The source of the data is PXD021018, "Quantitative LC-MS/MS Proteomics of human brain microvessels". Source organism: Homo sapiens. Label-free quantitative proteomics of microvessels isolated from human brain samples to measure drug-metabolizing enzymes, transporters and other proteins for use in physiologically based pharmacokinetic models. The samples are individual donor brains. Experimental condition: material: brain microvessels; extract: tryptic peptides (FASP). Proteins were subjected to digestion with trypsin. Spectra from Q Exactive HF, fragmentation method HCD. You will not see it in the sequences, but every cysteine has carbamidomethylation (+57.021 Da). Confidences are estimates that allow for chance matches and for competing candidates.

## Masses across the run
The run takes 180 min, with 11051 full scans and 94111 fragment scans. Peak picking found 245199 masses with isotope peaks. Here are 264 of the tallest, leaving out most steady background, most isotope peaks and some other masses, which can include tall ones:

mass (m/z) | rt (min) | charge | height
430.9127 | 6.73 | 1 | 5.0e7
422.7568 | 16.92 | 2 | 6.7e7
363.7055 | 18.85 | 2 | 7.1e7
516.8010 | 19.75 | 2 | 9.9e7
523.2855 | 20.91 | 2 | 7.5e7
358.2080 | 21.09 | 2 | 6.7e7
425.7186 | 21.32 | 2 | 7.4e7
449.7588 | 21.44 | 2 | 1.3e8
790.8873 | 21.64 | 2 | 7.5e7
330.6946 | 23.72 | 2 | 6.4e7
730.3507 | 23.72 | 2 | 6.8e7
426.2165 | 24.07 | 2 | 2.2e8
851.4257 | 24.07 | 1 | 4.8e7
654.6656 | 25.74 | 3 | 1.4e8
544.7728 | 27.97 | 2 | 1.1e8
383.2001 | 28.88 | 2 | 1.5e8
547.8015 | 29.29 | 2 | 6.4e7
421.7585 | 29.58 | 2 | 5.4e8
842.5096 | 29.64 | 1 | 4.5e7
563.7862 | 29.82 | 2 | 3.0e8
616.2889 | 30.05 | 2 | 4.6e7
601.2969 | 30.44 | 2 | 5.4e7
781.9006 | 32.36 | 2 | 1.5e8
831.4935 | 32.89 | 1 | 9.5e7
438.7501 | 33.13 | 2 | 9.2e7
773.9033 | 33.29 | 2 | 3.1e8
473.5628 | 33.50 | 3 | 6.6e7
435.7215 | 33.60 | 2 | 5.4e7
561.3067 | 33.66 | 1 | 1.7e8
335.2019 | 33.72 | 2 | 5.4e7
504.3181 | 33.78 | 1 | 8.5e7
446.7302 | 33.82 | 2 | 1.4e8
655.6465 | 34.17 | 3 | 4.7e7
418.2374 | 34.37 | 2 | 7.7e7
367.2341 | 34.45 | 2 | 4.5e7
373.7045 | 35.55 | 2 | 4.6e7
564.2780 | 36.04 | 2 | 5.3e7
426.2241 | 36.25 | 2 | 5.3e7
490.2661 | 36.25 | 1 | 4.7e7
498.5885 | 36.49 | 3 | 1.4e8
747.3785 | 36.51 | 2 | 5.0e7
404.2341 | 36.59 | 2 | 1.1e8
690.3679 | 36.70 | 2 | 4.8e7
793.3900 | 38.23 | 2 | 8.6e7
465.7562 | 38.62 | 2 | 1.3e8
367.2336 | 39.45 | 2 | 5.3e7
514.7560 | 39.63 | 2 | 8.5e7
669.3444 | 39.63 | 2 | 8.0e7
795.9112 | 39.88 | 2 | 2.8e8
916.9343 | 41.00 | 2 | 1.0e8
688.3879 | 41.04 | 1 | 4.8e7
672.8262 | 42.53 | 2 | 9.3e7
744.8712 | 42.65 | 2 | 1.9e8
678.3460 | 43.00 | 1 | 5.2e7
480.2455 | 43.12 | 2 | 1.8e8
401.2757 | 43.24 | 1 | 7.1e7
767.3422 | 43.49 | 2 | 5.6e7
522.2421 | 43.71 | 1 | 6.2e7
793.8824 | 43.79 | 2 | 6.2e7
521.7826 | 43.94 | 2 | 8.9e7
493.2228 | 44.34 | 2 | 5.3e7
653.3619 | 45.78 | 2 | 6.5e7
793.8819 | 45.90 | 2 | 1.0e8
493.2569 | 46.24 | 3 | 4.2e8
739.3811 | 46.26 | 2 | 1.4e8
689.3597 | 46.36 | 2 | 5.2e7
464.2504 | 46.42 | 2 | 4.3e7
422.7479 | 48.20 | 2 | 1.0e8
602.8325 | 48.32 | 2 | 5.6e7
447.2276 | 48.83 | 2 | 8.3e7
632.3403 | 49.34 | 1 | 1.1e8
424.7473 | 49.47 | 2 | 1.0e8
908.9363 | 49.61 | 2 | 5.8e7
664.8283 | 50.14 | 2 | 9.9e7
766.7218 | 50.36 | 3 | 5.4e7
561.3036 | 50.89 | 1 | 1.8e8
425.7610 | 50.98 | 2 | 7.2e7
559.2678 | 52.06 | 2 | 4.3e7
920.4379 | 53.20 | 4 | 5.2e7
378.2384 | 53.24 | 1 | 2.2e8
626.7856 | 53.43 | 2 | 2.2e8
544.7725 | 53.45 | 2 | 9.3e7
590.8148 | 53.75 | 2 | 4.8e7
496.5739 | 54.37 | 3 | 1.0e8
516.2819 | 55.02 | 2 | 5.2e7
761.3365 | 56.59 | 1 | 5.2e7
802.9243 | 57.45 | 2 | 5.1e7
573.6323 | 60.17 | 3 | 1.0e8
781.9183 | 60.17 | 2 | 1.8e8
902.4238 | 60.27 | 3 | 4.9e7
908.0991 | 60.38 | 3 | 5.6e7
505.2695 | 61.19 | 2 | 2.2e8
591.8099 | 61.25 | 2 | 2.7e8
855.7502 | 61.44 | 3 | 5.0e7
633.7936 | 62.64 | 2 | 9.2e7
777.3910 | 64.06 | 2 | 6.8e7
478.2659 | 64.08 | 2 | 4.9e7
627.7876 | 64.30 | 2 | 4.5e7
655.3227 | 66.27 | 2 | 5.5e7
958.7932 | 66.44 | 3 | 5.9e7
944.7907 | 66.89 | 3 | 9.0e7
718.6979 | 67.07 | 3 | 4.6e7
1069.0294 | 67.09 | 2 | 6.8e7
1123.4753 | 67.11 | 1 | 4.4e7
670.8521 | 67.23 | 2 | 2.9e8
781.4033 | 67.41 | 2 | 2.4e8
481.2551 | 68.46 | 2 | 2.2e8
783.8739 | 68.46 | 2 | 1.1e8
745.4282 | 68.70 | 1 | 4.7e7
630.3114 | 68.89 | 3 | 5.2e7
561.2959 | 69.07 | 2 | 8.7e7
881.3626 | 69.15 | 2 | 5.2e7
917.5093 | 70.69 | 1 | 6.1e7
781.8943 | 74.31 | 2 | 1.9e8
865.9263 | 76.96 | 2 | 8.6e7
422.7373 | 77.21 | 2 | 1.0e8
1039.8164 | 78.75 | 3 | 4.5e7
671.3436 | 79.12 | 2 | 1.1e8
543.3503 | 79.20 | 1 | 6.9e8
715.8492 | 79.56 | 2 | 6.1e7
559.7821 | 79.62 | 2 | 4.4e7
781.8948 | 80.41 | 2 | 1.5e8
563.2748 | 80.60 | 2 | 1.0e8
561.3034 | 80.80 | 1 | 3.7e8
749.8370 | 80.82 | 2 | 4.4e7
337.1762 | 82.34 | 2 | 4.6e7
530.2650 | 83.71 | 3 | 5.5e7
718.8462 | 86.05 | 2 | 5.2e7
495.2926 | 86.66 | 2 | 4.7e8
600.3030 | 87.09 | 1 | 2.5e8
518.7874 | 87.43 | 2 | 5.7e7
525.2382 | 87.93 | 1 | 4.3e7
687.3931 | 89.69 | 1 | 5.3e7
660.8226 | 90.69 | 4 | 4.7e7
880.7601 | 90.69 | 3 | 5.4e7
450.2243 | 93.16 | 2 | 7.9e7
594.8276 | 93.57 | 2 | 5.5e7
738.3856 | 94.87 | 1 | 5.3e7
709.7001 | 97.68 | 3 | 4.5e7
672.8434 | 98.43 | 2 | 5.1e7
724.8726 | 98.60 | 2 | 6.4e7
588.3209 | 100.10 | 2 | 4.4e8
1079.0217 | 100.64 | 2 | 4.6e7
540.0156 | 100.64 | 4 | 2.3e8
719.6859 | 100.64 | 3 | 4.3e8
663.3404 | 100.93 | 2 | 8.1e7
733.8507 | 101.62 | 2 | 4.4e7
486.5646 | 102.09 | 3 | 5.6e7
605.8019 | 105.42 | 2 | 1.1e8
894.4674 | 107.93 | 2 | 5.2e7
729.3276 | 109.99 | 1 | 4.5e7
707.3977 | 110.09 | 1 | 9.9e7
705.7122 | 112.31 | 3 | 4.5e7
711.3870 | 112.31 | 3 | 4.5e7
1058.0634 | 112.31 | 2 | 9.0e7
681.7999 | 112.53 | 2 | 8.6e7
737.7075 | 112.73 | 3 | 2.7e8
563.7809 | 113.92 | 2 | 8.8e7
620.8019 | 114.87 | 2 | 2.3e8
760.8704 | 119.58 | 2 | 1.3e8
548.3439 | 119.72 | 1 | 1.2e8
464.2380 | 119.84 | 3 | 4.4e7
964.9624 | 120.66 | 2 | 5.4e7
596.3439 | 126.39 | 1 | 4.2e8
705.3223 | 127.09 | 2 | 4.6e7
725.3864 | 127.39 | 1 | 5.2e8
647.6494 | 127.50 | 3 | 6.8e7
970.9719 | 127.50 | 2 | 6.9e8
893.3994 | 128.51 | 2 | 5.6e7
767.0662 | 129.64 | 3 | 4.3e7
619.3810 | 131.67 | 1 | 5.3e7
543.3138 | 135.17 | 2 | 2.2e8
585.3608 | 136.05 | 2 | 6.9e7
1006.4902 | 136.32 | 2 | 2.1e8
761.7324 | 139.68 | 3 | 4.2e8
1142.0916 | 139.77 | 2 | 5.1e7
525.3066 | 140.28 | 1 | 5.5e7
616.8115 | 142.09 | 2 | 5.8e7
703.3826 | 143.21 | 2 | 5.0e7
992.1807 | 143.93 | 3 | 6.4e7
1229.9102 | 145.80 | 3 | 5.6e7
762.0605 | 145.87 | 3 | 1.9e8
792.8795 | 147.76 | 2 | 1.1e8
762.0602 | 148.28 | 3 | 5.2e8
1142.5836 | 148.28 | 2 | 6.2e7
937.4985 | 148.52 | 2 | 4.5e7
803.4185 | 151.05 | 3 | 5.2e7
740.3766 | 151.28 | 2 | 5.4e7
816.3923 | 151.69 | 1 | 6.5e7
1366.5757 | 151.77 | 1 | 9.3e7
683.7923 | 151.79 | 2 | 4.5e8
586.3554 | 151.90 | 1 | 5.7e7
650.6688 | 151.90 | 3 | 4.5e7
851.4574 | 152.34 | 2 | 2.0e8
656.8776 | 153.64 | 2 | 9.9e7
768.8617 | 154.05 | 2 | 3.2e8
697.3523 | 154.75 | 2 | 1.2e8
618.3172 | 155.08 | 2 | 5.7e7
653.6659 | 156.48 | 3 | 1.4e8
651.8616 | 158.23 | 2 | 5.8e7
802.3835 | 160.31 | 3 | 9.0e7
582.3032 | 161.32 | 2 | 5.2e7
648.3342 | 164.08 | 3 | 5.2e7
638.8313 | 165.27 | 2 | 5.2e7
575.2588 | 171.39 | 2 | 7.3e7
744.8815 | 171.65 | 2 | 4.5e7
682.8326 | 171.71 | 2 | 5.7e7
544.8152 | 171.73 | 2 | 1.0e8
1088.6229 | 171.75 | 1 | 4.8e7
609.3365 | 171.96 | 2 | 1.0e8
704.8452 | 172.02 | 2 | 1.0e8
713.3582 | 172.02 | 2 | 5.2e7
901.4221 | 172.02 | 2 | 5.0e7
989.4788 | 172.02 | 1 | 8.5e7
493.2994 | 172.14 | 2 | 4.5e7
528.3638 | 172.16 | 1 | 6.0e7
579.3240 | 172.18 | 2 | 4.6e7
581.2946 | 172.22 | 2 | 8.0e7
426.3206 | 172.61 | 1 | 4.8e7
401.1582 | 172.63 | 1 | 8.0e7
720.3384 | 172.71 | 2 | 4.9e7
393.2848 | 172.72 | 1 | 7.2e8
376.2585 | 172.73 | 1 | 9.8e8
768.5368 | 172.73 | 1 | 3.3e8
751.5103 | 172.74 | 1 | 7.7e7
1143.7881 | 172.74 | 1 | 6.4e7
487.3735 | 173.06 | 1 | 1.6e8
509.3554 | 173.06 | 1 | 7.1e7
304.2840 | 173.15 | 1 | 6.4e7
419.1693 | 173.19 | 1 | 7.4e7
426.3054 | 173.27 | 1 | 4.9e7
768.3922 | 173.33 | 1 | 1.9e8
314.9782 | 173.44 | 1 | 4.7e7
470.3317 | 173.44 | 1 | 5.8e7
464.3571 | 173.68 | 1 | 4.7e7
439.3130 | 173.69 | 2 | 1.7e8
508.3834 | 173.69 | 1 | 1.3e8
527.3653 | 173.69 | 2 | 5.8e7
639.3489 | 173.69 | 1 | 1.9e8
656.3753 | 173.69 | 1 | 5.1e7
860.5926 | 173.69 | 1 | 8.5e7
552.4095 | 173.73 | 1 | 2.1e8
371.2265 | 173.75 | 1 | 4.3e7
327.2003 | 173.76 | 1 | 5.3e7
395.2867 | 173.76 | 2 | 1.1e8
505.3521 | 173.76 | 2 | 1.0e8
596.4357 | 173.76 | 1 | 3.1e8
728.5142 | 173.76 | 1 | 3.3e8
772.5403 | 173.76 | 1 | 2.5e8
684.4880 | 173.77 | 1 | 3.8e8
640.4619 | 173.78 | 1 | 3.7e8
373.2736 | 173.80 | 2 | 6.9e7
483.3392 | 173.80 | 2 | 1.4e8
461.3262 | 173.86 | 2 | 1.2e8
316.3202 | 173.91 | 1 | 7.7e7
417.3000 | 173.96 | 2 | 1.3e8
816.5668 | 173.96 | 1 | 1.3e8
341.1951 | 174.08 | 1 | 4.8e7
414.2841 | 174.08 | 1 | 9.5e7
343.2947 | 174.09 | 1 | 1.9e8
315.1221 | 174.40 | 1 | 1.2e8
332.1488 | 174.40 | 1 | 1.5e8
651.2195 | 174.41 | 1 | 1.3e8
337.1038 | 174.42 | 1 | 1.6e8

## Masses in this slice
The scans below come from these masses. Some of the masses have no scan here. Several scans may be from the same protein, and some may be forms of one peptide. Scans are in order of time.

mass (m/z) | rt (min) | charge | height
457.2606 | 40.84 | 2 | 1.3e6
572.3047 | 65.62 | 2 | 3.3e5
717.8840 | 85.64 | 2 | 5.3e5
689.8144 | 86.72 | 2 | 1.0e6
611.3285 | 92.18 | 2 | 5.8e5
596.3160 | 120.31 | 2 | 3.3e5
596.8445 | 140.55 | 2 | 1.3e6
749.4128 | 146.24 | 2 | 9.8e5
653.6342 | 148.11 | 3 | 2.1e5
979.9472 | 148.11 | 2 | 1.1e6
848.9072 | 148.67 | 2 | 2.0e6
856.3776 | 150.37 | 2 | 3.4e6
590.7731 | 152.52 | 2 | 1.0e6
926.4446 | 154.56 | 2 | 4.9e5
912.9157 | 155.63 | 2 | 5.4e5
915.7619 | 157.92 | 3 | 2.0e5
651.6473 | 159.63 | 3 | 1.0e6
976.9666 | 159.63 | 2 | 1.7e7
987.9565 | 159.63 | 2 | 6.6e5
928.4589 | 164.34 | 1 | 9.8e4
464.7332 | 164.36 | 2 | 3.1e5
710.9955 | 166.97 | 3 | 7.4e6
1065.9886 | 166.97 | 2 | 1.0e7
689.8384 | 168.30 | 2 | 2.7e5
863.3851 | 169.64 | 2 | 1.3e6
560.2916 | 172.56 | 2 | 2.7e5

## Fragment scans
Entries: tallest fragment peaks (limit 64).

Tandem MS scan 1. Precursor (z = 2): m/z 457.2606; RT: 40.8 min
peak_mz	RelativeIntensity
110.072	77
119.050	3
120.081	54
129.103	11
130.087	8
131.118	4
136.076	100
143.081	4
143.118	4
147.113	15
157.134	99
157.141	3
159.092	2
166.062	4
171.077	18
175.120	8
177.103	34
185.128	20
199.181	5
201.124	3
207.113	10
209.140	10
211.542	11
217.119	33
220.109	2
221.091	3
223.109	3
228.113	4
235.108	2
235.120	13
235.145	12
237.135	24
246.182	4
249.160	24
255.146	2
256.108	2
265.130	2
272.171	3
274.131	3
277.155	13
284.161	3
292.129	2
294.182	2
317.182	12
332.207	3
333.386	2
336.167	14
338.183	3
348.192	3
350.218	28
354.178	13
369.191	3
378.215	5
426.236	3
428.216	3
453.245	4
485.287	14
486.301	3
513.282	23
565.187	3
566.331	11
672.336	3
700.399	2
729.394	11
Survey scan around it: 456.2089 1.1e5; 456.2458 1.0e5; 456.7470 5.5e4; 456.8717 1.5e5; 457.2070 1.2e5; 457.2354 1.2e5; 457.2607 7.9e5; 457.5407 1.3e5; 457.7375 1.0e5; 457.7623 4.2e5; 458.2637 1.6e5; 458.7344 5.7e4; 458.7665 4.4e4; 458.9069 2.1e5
Candidates, best first:
  ALYIVHPT (confidence 98%)
Protein: Rho GTPase-activating protein 1 (ARHGAP1, Q07960)
Matched peaks: 217.12 y2, 354.18 y3, 453.25 y4, 566.33 y5, 729.39 y6, 185.13 b2, 348.19 b3, 336.17 y3-H2O, 157.13 a2, 209.14 VH-CO internal, 235.12 HP internal, 237.14 VH internal, 249.16 LY-CO internal, 277.16 LY internal, 350.22 IVH internal, 513.28 YIVH internal, 110.07 imm(H), 136.08 imm(Y)

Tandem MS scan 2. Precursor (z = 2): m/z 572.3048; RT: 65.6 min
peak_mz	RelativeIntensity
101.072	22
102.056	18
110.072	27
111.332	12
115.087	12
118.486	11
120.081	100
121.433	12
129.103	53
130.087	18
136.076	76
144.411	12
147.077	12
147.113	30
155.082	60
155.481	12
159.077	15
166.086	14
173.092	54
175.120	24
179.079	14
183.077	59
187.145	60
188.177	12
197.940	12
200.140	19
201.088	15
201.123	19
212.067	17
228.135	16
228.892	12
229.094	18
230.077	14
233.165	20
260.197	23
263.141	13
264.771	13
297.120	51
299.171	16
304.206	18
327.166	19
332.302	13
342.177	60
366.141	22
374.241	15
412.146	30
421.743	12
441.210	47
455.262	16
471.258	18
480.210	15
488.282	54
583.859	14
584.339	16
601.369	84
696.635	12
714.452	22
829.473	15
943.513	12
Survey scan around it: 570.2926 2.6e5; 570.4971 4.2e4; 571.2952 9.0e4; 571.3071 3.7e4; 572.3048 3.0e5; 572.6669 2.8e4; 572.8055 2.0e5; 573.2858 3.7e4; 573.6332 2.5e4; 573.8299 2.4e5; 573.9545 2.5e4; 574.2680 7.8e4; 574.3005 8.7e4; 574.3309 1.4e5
Candidates, best first:
  EANDILNNLK (confidence 99%)
Protein: Laminin subunit gamma-1 (LAMC1, P11047)
Matched peaks: 147.11 y1, 260.20 y2, 374.24 y3, 488.28 y4, 601.37 y5, 714.45 y6, 829.47 y7, 943.51 y8, 201.09 b2, 129.10 y1-H2O, 130.09 y1-NH3, 471.26 y4-NH3, 584.34 y5-NH3, 183.08 b2-H2O, 297.12 b3-H2O, 412.15 b4-H2O, 102.06 a1, 173.09 a2, 342.18 LNN internal, 455.26 ILNN internal

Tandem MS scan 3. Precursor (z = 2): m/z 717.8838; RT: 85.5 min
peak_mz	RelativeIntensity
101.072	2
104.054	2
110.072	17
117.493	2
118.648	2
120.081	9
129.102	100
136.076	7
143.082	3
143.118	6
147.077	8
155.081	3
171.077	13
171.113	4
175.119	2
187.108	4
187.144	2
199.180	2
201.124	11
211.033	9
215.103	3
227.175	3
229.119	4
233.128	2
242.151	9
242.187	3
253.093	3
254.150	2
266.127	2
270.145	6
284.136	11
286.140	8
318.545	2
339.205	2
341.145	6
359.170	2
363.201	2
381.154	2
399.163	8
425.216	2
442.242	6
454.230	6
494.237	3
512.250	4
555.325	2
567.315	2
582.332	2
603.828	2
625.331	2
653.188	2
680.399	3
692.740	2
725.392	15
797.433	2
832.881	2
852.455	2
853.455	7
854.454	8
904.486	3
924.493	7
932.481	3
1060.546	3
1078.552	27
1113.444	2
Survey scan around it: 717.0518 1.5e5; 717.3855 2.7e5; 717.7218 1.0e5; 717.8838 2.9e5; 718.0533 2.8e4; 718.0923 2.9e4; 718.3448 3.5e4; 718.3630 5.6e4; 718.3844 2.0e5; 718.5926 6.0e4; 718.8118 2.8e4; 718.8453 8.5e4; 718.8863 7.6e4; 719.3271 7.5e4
Candidates, best first:
  DLKPENLLIDHQ (confidence 99%)
Protein: cAMP-dependent protein kinase catalytic subunit beta (PRKACB, P22694)
Matched peaks: 147.08 y1, 284.14 y2, 399.16 y3, 512.25 y4, 625.33 y5, 852.46 y7, 1078.55 y9, 603.83 y10²⁺, 229.12 b2, 266.13 y2-H2O, 381.15 y3-H2O, 494.24 y4-H2O, 1060.55 y9-H2O, 339.21 b3-H2O, 567.32 b10-H2O²⁺, 201.12 a2, 341.15 PEN internal, 454.23 PENL internal, 680.40 PENLLI internal, 101.07 imm(Q), 110.07 imm(H)

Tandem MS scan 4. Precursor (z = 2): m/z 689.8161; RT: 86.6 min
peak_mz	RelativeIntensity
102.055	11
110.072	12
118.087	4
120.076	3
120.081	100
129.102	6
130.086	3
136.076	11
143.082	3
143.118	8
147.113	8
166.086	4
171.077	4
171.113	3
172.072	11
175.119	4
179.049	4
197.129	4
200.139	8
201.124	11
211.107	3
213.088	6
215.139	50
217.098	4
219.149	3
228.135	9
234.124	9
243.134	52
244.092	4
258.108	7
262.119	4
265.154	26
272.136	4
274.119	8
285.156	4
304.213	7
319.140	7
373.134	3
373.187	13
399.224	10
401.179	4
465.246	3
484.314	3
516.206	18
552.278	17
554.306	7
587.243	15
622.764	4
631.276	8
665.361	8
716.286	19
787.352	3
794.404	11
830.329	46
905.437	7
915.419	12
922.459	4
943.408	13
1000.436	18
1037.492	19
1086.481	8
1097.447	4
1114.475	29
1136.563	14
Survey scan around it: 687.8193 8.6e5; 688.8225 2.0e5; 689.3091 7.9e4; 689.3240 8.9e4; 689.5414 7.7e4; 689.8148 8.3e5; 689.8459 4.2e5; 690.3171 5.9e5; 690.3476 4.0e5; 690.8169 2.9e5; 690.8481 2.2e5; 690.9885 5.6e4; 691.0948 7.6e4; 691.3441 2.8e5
Candidates, best first:
  RDEDAENLGNFV (confidence 99%)
Protein: Sodium/potassium-transporting ATPase subunit beta-2 (ATP1B2, P14415)
Matched peaks: 118.09 y1, 265.15 y2, 272.14 b2, 401.18 b3, 516.21 b4, 587.24 b5, 716.29 b6, 830.33 b7, 943.41 b8, 1000.44 b9, 1114.48 b10, 631.28 b11²⁺, 1097.45 b10-NH3, 622.76 b11-NH3²⁺, 373.19 a3, 915.42 a8, 1086.48 a10, 143.12 LG-CO internal, 171.11 LG internal, 172.07 GN internal, 200.14 NL-CO internal, 228.14 NL internal, 234.12 NF-CO internal, 244.09 EN internal, 262.12 NF internal, 285.16 NLG internal, 319.14 GNF internal, 102.06 imm(E), 120.08 imm(F)

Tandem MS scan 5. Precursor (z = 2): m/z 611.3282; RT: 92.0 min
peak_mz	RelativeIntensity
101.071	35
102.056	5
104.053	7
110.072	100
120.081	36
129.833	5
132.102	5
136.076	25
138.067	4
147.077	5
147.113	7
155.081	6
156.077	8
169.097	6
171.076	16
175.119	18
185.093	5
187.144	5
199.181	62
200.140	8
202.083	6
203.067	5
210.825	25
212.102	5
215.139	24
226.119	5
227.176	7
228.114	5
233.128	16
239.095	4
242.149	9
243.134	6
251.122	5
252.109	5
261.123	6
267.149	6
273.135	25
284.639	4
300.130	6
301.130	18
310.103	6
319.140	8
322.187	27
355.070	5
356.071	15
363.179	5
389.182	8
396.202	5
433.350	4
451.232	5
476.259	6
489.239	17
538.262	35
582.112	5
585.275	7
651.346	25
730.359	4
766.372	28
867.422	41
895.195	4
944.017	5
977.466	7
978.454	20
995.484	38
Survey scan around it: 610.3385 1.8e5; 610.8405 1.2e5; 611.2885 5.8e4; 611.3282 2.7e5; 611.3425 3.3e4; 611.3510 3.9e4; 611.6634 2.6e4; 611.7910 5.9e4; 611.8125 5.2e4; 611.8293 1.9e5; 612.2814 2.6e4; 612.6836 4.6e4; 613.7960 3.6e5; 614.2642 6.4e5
Candidates, best first:
  LLQTDLSEFR (confidence 99%)
Protein: Protein phosphatase 1F (PPM1F, P49593)
Matched peaks: 175.12 y1, 322.19 y2, 451.23 y3, 538.26 y4, 651.35 y5, 766.37 y6, 867.42 y7, 995.48 y8, 227.18 b2, 977.47 y8-H2O, 978.45 y8-NH3, 489.24 y8-H2O²⁺, 199.18 a2, 242.15 LQ internal, 101.07 imm(Q), 102.06 imm(E), 120.08 imm(F)

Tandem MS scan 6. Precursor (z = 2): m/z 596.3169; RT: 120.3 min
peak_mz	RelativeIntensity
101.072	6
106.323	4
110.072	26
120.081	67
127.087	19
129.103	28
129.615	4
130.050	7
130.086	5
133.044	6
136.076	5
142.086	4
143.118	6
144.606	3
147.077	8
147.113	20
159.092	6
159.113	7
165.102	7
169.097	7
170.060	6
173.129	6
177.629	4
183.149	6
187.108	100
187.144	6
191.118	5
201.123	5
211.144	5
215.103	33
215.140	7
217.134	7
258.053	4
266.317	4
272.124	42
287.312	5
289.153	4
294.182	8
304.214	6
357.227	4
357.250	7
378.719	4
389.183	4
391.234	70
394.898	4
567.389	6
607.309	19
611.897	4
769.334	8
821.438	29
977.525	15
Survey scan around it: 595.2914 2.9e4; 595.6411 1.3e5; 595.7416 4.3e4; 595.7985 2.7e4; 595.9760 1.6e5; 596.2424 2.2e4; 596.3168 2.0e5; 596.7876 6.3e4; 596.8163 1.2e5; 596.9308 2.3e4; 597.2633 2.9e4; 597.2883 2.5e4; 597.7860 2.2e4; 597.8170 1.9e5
Candidates, best first:
  DVGVTITDPFK (confidence 99%)
Protein: Destrin (DSTN, P60981)
Matched peaks: 147.11 y1, 294.18 y2, 391.23 y3, 607.31 y5, 821.44 y7, 977.53 y9, 215.10 b2, 272.12 b3, 129.10 y1-H2O, 130.09 y1-NH3, 187.11 a2, 173.13 VT-CO internal, 187.14 TI-CO internal, 201.12 VT internal, 215.14 TI internal, 120.08 imm(F)

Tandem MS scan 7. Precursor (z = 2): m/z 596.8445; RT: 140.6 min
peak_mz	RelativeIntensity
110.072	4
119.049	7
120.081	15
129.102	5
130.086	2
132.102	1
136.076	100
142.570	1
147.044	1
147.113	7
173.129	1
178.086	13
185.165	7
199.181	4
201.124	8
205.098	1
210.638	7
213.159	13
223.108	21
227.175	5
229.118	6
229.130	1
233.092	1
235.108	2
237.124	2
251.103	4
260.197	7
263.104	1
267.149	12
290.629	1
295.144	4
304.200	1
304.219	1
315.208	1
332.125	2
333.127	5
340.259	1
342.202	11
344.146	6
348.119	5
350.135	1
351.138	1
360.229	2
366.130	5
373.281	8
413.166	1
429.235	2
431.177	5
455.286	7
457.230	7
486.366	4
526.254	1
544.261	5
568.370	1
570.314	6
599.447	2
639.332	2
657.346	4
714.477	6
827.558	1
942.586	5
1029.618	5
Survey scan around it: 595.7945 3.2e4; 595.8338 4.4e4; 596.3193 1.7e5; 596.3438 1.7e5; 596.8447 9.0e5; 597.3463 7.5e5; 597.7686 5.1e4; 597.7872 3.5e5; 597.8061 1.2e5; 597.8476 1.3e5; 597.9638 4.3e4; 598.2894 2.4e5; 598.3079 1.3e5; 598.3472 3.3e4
Candidates, best first:
  YSDIDIILLK (confidence 99%)
Protein: Transportin-1 (TNPO1, Q92973)
Matched peaks: 147.11 y1, 260.20 y2, 373.28 y3, 486.37 y4, 599.45 y5, 714.48 y6, 827.56 y7, 942.59 y8, 1029.62 y9, 251.10 b2, 366.13 b3, 129.10 y1-H2O, 130.09 y1-NH3, 233.09 b2-H2O, 348.12 b3-H2O, 223.11 a2, 199.18 II-CO internal, 201.12 DI-CO internal, 227.18 II internal, 229.12 DI internal, 340.26 IIL internal, 342.20 IDI internal, 344.15 DID internal, 431.18 SDID internal, 455.29 IDII internal, 457.23 DIDI internal, 136.08 imm(Y)

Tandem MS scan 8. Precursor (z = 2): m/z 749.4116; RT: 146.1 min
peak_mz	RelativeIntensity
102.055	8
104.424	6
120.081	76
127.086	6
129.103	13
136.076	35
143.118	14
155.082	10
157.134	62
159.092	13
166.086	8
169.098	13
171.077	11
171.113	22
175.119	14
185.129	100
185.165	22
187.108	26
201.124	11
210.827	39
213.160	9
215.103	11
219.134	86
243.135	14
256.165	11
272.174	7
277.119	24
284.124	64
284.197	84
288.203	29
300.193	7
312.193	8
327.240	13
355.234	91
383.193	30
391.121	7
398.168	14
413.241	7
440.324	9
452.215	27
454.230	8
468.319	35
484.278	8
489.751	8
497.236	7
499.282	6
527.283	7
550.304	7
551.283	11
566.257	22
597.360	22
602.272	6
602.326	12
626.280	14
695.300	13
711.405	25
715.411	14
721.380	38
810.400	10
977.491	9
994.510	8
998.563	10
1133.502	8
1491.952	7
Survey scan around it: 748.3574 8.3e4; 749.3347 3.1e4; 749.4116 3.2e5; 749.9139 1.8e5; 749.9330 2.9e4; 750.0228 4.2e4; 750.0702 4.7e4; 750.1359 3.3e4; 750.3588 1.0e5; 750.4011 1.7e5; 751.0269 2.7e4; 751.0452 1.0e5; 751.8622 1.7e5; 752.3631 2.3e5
Candidates, best first:
  AIVAIENPADVSVIS (confidence 99%)
Protein: Small ribosomal subunit protein uS2B (RPSA2, A0A8I5KQE6) (or a close relative)
Matched peaks: 219.13 y2, 185.13 b2, 284.20 b3, 355.23 b4, 468.32 b5, 597.36 b6, 711.41 b7, 201.12 y2-H2O, 300.19 y3-H2O, 977.49 b10-NH3, 157.13 a2, 327.24 a4, 440.32 a5, 284.12 PAD internal, 383.19 PADV internal, 398.17 NPAD internal, 413.24 VAIE internal, 454.23 IENP internal, 102.06 imm(E)

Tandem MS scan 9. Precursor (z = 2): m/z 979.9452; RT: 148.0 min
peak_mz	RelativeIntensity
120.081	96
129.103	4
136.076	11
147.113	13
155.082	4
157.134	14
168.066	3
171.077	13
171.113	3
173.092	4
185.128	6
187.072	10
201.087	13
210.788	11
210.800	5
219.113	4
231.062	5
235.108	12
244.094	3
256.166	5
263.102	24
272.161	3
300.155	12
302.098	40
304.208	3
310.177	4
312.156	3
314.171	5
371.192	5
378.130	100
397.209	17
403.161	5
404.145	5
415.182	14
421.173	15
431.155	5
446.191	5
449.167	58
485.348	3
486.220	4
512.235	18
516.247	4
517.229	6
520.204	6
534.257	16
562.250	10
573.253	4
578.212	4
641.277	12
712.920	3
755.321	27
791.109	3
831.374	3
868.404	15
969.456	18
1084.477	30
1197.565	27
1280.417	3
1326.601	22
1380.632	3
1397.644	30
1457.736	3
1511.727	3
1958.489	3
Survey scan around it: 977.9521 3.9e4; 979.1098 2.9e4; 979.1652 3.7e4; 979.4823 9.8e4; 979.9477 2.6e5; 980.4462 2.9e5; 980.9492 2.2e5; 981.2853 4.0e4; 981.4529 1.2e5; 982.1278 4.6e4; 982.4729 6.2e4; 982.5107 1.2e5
Candidates, best first:
  FDDAIAELDTLNEDSYK (confidence 99%)
Protein: 14-3-3 protein gamma (YWHAG, P61981) (or a close relative)
Matched peaks: 147.11 y1, 310.18 y2, 397.21 y3, 512.24 y4, 641.28 y5, 755.32 y6, 868.40 y7, 969.46 y8, 1084.48 y9, 1197.57 y10, 1326.60 y11, 1397.64 y12, 263.10 b2, 378.13 b3, 449.17 b4, 562.25 b5, 129.10 y1-H2O, 431.16 b4-H2O, 235.11 a2, 421.17 a4, 534.26 a5, 157.13 AI-CO internal, 173.09 AE-CO internal, 185.13 AI internal, 187.07 DA internal, 201.09 AE internal, 231.06 DD internal, 244.09 NE internal, 256.17 AIA internal, 300.16 DAI internal, 302.10 DDA internal, 314.17 IAE internal, 371.19 DAIA internal, 415.18 DDAI internal, 120.08 imm(F), 136.08 imm(Y)

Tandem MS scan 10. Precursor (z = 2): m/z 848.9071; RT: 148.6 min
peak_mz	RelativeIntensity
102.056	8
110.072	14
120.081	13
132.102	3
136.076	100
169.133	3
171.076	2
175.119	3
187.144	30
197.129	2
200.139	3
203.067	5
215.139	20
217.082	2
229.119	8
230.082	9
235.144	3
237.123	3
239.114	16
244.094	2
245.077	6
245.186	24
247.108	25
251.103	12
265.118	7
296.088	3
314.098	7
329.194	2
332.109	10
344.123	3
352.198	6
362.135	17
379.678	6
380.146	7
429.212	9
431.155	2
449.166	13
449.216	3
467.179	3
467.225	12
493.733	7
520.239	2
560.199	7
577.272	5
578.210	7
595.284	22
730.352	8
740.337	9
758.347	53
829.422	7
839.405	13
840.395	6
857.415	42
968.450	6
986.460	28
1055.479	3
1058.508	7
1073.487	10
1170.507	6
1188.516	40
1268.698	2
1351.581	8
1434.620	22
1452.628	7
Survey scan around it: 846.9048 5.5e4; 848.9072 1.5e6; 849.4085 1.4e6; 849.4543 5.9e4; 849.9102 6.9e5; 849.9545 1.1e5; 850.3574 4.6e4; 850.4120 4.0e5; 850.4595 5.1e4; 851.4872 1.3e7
Candidates, best first:
  HTLDQYVESDYTLL (confidence 99%)
Protein: Rho GTPase-activating protein 1 (ARHGAP1, Q07960)
Matched peaks: 132.10 y1, 245.19 y2, 840.40 y7, 239.11 b2, 352.20 b3, 467.23 b4, 595.28 b5, 758.35 b6, 857.42 b7, 429.21 b7²⁺, 986.46 b8, 493.73 b8²⁺, 1073.49 b9, 1188.52 b10, 1351.58 b11, 1452.63 b12, 449.22 b4-H2O, 577.27 b5-H2O, 740.34 b6-H2O, 839.41 b7-H2O, 968.45 b8-H2O, 1055.48 b9-H2O, 1170.51 b10-H2O, 1434.62 b12-H2O, 730.35 a6, 829.42 a7, 187.14 TL-CO internal, 197.13 TL-H2O internal, 203.07 SD internal, 215.14 TL internal, 217.08 ES internal, 229.12 LD internal, 237.12 YT-CO internal, 244.09 DQ internal, 247.11 YT-H2O internal, 265.12 YT internal, 314.10 ESD-H2O internal, 332.11 ESD internal, 362.14 DYT-H2O internal, 380.15 DYT internal, 467.18 SDYT internal, 520.24 LDQY internal, 102.06 imm(E), 110.07 imm(H), 136.08 imm(Y)

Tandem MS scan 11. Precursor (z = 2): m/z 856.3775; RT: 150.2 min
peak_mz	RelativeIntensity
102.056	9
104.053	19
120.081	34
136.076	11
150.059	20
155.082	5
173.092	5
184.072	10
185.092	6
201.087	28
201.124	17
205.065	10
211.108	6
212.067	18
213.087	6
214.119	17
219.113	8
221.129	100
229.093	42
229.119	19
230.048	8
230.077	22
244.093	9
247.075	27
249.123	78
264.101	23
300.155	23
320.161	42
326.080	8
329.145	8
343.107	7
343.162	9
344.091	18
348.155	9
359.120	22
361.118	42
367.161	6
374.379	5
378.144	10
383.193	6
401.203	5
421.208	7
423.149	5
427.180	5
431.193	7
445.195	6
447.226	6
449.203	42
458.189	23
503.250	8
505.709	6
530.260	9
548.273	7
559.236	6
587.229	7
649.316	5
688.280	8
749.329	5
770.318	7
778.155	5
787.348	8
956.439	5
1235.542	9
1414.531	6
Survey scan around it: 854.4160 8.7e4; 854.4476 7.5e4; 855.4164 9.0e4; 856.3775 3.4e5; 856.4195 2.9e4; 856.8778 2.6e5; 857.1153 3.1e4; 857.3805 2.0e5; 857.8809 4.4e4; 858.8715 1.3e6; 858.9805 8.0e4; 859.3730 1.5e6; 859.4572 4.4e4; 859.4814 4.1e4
Candidates, best first:
  TFAEVTDLDNEVNNM (confidence 99%)
Protein: Laminin subunit gamma-1 (LAMC1, P11047)
Matched peaks: 150.06 y1, 264.10 y2, 378.14 y3, 249.12 b2, 320.16 b3, 449.20 b4, 548.27 b5, 649.32 b6, 1235.54 b11, 247.08 y2-NH3, 361.12 y3-NH3, 431.19 b4-H2O, 530.26 b5-H2O, 221.13 a2, 421.21 a4, 173.09 AE-CO internal, 201.09 AE internal, 201.12 VT internal, 211.11 EV-H2O internal, 214.12 VN internal, 219.11 FA internal, 229.09 NN internal, 229.12 EV internal, 230.08 DN internal, 244.09 NE internal, 300.16 AEV internal, 343.16 LDN internal, 348.16 FAE internal, 359.12 DNE internal, 401.20 AEVT internal, 445.20 EVTD internal, 447.23 FAEV internal, 458.19 DLDN internal, 102.06 imm(E), 104.05 imm(M), 120.08 imm(F)

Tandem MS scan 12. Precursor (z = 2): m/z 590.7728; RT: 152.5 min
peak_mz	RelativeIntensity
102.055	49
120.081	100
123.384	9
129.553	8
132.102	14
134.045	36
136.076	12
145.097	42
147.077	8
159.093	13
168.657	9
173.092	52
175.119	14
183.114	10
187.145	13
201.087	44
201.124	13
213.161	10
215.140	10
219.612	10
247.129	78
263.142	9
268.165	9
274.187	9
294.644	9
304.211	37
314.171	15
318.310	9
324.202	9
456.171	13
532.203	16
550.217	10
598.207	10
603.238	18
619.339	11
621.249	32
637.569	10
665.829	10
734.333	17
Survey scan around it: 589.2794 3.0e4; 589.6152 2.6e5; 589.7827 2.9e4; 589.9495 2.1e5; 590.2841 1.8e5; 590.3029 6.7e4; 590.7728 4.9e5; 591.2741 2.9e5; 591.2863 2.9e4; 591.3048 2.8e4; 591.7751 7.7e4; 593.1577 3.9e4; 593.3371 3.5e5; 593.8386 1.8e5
Candidates, best first:
  TAFDDAIAELD (confidence 99%)
Protein: 14-3-3 protein gamma (YWHAG, P61981)
Matched peaks: 134.05 y1, 247.13 y2, 173.09 b2, 550.22 b5, 621.25 b6, 734.33 b7, 532.20 b5-H2O, 603.24 b6-H2O, 145.10 a2, 201.09 AE internal, 314.17 IAE internal, 102.06 imm(E), 120.08 imm(F)

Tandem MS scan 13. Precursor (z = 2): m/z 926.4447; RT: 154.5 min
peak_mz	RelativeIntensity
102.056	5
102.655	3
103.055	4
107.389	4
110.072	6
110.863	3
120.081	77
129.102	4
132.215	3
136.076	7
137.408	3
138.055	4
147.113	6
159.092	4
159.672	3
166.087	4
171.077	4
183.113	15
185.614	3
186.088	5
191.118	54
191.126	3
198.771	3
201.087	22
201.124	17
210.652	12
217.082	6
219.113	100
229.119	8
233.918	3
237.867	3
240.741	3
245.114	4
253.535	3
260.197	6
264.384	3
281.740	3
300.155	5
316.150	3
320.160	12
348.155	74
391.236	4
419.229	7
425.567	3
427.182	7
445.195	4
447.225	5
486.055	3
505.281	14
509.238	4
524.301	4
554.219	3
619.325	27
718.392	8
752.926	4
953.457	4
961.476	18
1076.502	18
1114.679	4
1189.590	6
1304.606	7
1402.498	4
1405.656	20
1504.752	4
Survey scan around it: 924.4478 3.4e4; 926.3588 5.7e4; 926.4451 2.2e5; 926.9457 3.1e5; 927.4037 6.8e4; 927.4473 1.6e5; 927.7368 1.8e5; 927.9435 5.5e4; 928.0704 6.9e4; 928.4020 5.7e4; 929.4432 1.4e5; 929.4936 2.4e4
Candidates, best first:
  FAEVTDLDNEVNNMLK (confidence 99%)
Protein: Laminin subunit gamma-1 (LAMC1, P11047)
Matched peaks: 147.11 y1, 260.20 y2, 391.24 y3, 505.28 y4, 619.33 y5, 718.39 y6, 961.48 y8, 1076.50 y9, 1189.59 y10, 1304.61 y11, 1405.66 y12, 1504.75 y13, 219.11 b2, 348.16 b3, 447.23 b4, 129.10 y1-H2O, 191.12 a2, 320.16 a3, 419.23 a4, 183.11 VT-H2O internal, 201.09 AE internal, 201.12 VT internal, 217.08 TD internal, 229.12 EV internal, 300.16 AEV internal, 316.15 VTD internal, 445.20 EVTD internal, 102.06 imm(E), 120.08 imm(F)

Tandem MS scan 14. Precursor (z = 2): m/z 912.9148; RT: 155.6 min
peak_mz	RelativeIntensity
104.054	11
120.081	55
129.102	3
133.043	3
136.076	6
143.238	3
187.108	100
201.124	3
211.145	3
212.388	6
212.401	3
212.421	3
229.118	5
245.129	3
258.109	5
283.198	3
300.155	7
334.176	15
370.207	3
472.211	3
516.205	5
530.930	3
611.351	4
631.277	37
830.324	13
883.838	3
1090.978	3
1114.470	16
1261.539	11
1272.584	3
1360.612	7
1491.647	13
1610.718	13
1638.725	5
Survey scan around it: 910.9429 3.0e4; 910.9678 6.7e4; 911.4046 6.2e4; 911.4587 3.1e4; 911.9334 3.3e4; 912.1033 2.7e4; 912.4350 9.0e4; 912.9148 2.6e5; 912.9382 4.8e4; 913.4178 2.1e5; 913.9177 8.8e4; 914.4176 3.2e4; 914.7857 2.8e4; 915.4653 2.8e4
Against scan 4, this peptide measures about 446.20 Da heavier. Recurring here: that scan's b4, b7, b10 and b11²⁺.
Candidates, best first:
  RDEDAENLGNFVMFPA (confidence 99%)
Protein: Sodium/potassium-transporting ATPase subunit beta-2 (ATP1B2, P14415)
Matched peaks: 187.11 y2, 334.18 y3, 516.21 b4, 830.32 b7, 472.21 b8²⁺, 1114.47 b10, 1261.54 b11, 631.28 b11²⁺, 1360.61 b12, 1491.65 b13, 1638.73 b14, 1610.72 a14, 245.13 FP internal, 104.05 imm(M), 120.08 imm(F)

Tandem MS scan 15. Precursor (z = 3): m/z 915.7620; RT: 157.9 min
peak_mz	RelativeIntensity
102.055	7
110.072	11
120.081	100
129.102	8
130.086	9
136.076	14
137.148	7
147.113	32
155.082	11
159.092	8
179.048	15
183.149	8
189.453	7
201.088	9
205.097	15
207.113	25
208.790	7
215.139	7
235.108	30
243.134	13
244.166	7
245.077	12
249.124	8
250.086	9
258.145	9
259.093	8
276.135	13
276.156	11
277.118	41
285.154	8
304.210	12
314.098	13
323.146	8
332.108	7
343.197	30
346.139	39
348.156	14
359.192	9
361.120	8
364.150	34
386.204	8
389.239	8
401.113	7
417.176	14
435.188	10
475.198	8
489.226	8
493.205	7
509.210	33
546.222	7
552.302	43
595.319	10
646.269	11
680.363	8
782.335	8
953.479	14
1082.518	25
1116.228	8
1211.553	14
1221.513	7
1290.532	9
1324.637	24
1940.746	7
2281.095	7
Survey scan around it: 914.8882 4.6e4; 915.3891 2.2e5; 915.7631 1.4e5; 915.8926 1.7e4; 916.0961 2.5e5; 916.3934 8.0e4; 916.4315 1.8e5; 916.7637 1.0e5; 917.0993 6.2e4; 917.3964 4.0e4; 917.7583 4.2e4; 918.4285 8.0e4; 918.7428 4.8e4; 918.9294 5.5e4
Candidates, best first:
  ANHADPNSGLDESILEECLQYLEK (confidence 99%)
Protein: E3 ubiquitin-protein ligase UBR4 (UBR4, Q5T4S7)
Matched peaks: 147.11 y1, 276.16 y2, 389.24 y3, 552.30 y4, 680.36 y5, 953.48 y7, 1082.52 y8, 1211.55 y9, 1324.64 y10, 323.15 b3, 509.21 b5, 489.23 b10²⁺, 1221.51 b12, 129.10 y1-H2O, 130.09 y1-NH3, 258.15 y2-H2O, 1290.53 b13-H2O, 646.27 b13-NH3²⁺, 314.10 DES-H2O internal, 332.11 DES internal, 102.06 imm(E), 110.07 imm(H), 136.08 imm(Y)

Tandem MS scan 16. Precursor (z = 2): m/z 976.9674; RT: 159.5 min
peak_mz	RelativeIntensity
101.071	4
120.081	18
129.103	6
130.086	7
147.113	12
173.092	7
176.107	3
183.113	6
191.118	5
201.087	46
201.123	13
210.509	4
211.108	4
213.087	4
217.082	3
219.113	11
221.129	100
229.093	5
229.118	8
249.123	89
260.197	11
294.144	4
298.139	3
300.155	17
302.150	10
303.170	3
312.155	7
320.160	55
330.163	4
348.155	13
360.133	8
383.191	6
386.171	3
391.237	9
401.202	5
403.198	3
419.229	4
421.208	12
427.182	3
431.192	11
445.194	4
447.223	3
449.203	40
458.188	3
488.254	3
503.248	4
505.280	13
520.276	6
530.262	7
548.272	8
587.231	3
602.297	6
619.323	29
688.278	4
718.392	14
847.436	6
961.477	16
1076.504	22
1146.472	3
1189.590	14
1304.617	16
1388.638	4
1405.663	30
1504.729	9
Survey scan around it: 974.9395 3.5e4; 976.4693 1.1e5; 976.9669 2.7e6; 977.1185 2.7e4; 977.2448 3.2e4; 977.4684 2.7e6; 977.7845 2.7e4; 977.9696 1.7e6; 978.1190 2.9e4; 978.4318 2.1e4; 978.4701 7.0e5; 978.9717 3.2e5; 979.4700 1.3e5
Relative to scan 13, the neutral mass is about 101.05 Da heavier. The peaks in common include that scan's y5, y6, y8, y9, y10, y11, y12 and y13. Moved by the same mass: scan 13's b2 to 320.16 (b3 here), b3 to 449.20 (b4 here), b4 to 548.27 (b5 here).
Candidates, best first:
  TFAEVTDLDNEVNNMLK (confidence 99%)
Protein: Laminin subunit gamma-1 (LAMC1, P11047)
Matched peaks: 147.11 y1, 260.20 y2, 391.24 y3, 505.28 y4, 619.32 y5, 718.39 y6, 847.44 y7, 961.48 y8, 1076.50 y9, 1189.59 y10, 1304.62 y11, 1405.66 y12, 1504.73 y13, 249.12 b2, 320.16 b3, 449.20 b4, 548.27 b5, 129.10 y1-H2O, 130.09 y1-NH3, 488.25 y4-NH3, 602.30 y5-NH3, 1388.64 y12-NH3, 302.15 b3-H2O, 431.19 b4-H2O, 530.26 b5-H2O, 221.13 a2, 421.21 a4, 520.28 a5, 173.09 AE-CO internal, 183.11 VT-H2O internal, 191.12 FA-CO internal, 201.09 AE internal, 201.12 VT internal, 211.11 EV-H2O internal, 217.08 TD internal, 219.11 FA internal, 229.09 NN internal, 229.12 EV internal, 300.16 AEV internal, 348.16 FAE internal, 360.13 NNM internal, 401.20 AEVT internal, 445.19 EVTD internal, 447.22 FAEV internal, 458.19 DLDN internal, 120.08 imm(F)

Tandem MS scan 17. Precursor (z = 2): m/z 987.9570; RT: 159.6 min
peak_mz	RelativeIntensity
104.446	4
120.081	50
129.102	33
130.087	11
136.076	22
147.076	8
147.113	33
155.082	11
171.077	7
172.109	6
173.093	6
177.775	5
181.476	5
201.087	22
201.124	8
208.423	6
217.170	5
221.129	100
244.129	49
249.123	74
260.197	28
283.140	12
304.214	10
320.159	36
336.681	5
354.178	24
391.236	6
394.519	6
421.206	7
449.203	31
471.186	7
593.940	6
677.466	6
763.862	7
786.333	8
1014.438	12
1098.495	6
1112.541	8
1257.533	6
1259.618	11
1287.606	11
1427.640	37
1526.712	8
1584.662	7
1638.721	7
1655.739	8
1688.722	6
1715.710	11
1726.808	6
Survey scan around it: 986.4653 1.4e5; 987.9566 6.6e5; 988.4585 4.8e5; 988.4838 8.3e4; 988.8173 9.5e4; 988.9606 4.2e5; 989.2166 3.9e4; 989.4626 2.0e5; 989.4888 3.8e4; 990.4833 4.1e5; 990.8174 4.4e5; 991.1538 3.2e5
Against scan 16, the neutral mass is about 21.98 Da heavier. The peaks in common include that scan's b2, b3, b4, y1, y2 and y3. Shifted by that mass: that scan's y9 to 1098.50, y12 to 1427.64, y13 to 1526.71.
Candidates, best first:
  TFAEVTDLDNEVNNMLK and a sodium ion in place of a proton (+21.982 Da), position not fixed by the fragments (confidence 90%)
Protein: Laminin subunit gamma-1 (LAMC1, P11047)
Matched peaks: 147.11 y1, 260.20 y2, 391.24 y3, 1098.50 y9, 1427.64 y12, 1526.71 y13, 763.86 y13²⁺, 1655.74 y14, 1726.81 y15, 249.12 b2, 320.16 b3, 449.20 b4, 1014.44 b9, 1257.53 b11, 1584.66 b14, 1715.71 b15, 129.10 y1-H2O, 130.09 y1-NH3, 1638.72 y14-NH3, 221.13 a2, 421.21 a4, 173.09 AE-CO internal, 201.09 AE internal, 201.12 VT internal, 120.08 imm(F)

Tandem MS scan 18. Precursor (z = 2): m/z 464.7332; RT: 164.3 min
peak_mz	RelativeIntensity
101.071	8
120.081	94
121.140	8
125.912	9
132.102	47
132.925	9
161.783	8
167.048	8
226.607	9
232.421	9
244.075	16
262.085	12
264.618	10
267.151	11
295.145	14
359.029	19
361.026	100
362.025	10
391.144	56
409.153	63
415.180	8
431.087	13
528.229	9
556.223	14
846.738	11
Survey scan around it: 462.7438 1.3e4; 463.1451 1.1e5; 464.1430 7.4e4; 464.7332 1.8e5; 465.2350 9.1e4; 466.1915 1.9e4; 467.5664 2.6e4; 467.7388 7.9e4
Candidates, best first:
  CTFFQIL (confidence 95%)
Protein: Syntaxin-binding protein 6 (STXBP6, Q8NFX7)
Matched peaks: 132.10 y1, 262.09 b2, 409.15 b3, 556.22 b4, 244.08 b2-H2O, 391.14 b3-H2O, 528.23 a4, 267.15 FF-CO internal, 295.15 FF internal, 101.07 imm(Q), 120.08 imm(F)

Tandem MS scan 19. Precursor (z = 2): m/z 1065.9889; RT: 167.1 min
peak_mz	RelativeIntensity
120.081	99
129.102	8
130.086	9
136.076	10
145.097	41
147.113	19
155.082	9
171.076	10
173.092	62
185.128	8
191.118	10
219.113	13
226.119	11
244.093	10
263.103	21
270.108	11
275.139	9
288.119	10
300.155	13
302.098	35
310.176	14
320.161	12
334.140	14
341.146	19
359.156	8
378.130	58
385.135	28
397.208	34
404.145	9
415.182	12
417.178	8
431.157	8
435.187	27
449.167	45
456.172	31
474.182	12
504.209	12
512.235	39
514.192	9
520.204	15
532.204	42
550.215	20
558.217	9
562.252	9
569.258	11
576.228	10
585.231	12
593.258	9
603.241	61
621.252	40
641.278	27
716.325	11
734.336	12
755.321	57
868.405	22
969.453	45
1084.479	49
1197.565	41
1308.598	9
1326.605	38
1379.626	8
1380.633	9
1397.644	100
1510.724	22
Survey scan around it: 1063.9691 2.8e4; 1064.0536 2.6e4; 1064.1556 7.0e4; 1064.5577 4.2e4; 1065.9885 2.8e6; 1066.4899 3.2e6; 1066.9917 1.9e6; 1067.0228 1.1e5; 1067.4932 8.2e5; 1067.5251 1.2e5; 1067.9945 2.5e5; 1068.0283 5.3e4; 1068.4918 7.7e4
Compared with scan 9, this peptide measures about 172.09 Da heavier. Recurring here: scan 9's y5, y6, y7, y8, y9, y10, y11 and y12. Moved by the same mass: that scan's b2 to 435.19 (b4 here), b3 to 550.22 (b5 here), b4 to 621.25 (b6 here), b5 to 734.34 (b7 here).
Candidates, best first:
  TAFDDAIAELDTLNEDSYK (confidence 99%)
Protein: 14-3-3 protein gamma (YWHAG, P61981)
Matched peaks: 147.11 y1, 310.18 y2, 397.21 y3, 512.24 y4, 641.28 y5, 755.32 y6, 868.41 y7, 969.45 y8, 1084.48 y9, 1197.57 y10, 1326.61 y11, 1397.64 y12, 1510.72 y13, 173.09 b2, 320.16 b3, 435.19 b4, 550.22 b5, 621.25 b6, 734.34 b7, 129.10 y1-H2O, 130.09 y1-NH3, 1308.60 y11-H2O, 1379.63 y12-H2O, 155.08 b2-H2O, 417.18 b4-H2O, 532.20 b5-H2O, 603.24 b6-H2O, 716.33 b7-H2O, 145.10 a2, 593.26 a6, 185.13 AI internal, 191.12 AF-CO internal, 219.11 AF internal, 244.09 NE internal, 263.10 FD internal, 300.16 DAI internal, 302.10 DDA internal, 334.14 AFD internal, 378.13 FDD internal, 415.18 DDAI internal, 449.17 AFDD internal, 120.08 imm(F), 136.08 imm(Y), 1380.63 y12-H2O isotope

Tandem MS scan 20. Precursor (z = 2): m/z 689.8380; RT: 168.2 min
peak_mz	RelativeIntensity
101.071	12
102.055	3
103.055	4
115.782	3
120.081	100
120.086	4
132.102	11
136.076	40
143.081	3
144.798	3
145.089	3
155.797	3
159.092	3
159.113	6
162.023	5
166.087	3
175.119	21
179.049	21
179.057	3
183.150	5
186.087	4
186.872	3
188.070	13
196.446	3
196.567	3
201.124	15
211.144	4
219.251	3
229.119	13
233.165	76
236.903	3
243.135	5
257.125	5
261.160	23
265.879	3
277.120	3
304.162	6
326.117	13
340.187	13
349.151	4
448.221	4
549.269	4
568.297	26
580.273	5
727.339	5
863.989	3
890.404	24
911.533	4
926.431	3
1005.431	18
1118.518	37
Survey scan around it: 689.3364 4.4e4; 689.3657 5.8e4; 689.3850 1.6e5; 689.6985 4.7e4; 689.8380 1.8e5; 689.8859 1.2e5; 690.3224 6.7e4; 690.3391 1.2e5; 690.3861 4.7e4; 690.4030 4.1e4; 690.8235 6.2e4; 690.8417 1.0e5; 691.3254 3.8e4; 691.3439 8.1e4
Candidates, best first:
  FILDYFFEER (confidence 99%)
Protein: Copine-8 (CPNE8, Q86YQ8)
Matched peaks: 175.12 y1, 304.16 y2, 580.27 y4, 727.34 y5, 890.40 y6, 1005.43 y7, 1118.52 y8, 261.16 b2, 233.17 a2, 201.12 LD-CO internal, 229.12 LD internal, 277.12 FE internal, 102.06 imm(E), 120.08 imm(F), 136.08 imm(Y)

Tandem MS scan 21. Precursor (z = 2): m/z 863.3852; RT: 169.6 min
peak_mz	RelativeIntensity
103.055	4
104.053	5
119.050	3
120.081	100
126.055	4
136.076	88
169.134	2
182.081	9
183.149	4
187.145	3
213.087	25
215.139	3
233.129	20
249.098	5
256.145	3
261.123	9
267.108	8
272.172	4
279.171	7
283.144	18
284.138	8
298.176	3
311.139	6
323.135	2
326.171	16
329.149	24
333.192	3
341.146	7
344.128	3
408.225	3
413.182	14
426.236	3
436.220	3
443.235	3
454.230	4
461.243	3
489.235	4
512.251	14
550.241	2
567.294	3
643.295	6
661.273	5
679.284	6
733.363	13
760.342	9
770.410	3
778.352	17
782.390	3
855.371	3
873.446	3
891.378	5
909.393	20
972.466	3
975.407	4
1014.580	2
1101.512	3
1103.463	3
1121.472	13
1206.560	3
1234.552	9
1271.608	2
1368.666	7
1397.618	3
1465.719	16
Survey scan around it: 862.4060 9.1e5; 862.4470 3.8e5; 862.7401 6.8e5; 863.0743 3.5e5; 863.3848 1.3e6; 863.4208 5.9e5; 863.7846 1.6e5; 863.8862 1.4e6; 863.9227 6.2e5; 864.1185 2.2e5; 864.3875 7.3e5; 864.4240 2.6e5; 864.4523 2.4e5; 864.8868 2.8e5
Candidates, best first:
  EHPWEVMPDLYFY (confidence 99%)
Protein: Small ribosomal subunit protein uS2B (RPSA2, A0A8I5KQE6) (or a close relative)
Matched peaks: 182.08 y1, 329.15 y2, 267.11 b2, 550.24 b4, 679.28 b5, 778.35 b6, 909.39 b7, 1121.47 b9, 1234.55 b10, 1397.62 b11, 311.14 y2-H2O, 249.10 b2-H2O, 661.27 b5-H2O, 760.34 b6-H2O, 891.38 b7-H2O, 1103.46 b9-H2O, 1206.56 a10, 213.09 PD internal, 256.15 PW-CO internal, 284.14 PW internal, 326.17 PDL internal, 344.13 MPD internal, 413.18 PWE internal, 489.24 PDLY internal, 512.25 PWEV internal, 643.30 PWEVM internal, 104.05 imm(M), 120.08 imm(F), 136.08 imm(Y)

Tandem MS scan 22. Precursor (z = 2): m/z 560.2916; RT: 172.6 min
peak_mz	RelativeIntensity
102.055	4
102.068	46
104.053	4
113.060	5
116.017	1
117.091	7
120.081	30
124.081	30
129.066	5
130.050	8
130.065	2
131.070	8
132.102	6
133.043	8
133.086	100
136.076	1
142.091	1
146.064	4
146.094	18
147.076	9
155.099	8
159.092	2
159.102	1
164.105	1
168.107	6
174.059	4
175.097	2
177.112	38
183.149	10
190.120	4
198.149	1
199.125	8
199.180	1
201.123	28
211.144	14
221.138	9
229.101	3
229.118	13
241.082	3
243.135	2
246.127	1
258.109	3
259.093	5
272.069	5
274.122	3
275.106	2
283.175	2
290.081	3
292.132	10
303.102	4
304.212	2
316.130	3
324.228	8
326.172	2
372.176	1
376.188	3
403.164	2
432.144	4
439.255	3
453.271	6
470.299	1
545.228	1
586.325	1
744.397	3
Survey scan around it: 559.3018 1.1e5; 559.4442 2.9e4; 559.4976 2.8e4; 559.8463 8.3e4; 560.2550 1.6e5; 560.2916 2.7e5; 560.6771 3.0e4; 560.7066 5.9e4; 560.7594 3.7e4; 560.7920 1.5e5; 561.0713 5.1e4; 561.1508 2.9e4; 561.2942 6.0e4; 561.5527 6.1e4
Candidates, best first:
  DLFPLLECL (confidence 65%)
Protein: Transportin-1 (TNPO1, Q92973) (or a close relative), if the peptide is right
Matched peaks: 132.10 y1, 292.13 y2, 744.40 y6, 229.12 b2, 376.19 b3, 586.33 b5, 274.12 y2-H2O, 403.16 y3-H2O, 201.12 a2, 102.06 imm(E), 120.08 imm(F), 133.04 imm(C(cam))

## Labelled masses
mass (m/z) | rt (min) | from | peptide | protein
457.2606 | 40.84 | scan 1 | ALYIVHPT | ARHGAP1
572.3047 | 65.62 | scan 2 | EANDILNNLK | LAMC1
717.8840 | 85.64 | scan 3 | DLKPENLLIDHQ | PRKACB
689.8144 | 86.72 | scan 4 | RDEDAENLGNFV | ATP1B2
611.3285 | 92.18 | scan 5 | LLQTDLSEFR | PPM1F
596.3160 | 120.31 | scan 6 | DVGVTITDPFK | DSTN
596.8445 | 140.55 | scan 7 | YSDIDIILLK | TNPO1
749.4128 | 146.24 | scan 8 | AIVAIENPADVSVIS | RPSA2 (or a close relative)
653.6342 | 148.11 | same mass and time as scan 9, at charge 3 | FDDAIAELDTLNEDSYK | YWHAG (or a close relative)
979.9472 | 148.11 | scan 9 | FDDAIAELDTLNEDSYK | YWHAG (or a close relative)
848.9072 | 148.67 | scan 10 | HTLDQYVESDYTLL | ARHGAP1
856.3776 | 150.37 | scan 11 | TFAEVTDLDNEVNNM | LAMC1
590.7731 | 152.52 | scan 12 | TAFDDAIAELD | YWHAG
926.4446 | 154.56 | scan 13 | FAEVTDLDNEVNNMLK | LAMC1
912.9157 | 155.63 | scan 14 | RDEDAENLGNFVMFPA | ATP1B2
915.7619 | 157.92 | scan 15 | ANHADPNSGLDESILEECLQYLEK | UBR4
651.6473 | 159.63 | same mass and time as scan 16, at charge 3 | TFAEVTDLDNEVNNMLK | LAMC1
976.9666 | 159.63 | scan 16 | TFAEVTDLDNEVNNMLK | LAMC1
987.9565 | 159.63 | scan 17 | TFAEVTDLDNEVNNMLK and a sodium ion in place of a proton (+21.982 Da), position not fixed by the fragments | LAMC1
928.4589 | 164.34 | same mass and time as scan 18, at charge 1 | CTFFQIL | STXBP6
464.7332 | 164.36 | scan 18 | CTFFQIL | STXBP6
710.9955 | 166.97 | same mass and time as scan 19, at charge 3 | TAFDDAIAELDTLNEDSYK | YWHAG
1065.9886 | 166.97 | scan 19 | TAFDDAIAELDTLNEDSYK | YWHAG
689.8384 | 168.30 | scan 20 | FILDYFFEER | CPNE8
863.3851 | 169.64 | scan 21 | EHPWEVMPDLYFY | RPSA2 (or a close relative)
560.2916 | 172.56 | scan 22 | DLFPLLECL (uncertain) | TNPO1 (or a close relative), if the peptide is right

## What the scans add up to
- Scans 1 and 10: 2 peptides of Rho GTPase-activating protein 1 (ARHGAP1, Q07960). These scans cover residues 110-123 and 157-164 of its 439 residues.
- Scans 2, 11, 13, 16 and 17: 4 peptides of Laminin subunit gamma-1 (LAMC1, P11047). These scans cover residues 1362-1371 and 1450-1466 of its 1609 residues.
- Scans 4 and 14: 2 peptides of Sodium/potassium-transporting ATPase subunit beta-2 (ATP1B2, P14415). These scans cover residues 204-219 of its 290 residues.
- Scans 8 and 21: 2 peptides of Small ribosomal subunit protein uS2B (RPSA2, A0A8I5KQE6). These scans cover residues 64-78 and 192-204 of its 295 residues. Each could also come from a close relative.
- Scans 9, 12 and 19: 3 peptides of 14-3-3 protein gamma (YWHAG, P61981). These scans cover residues 199-217 of its 247 residues. 1 of the peptides could also come from a close relative.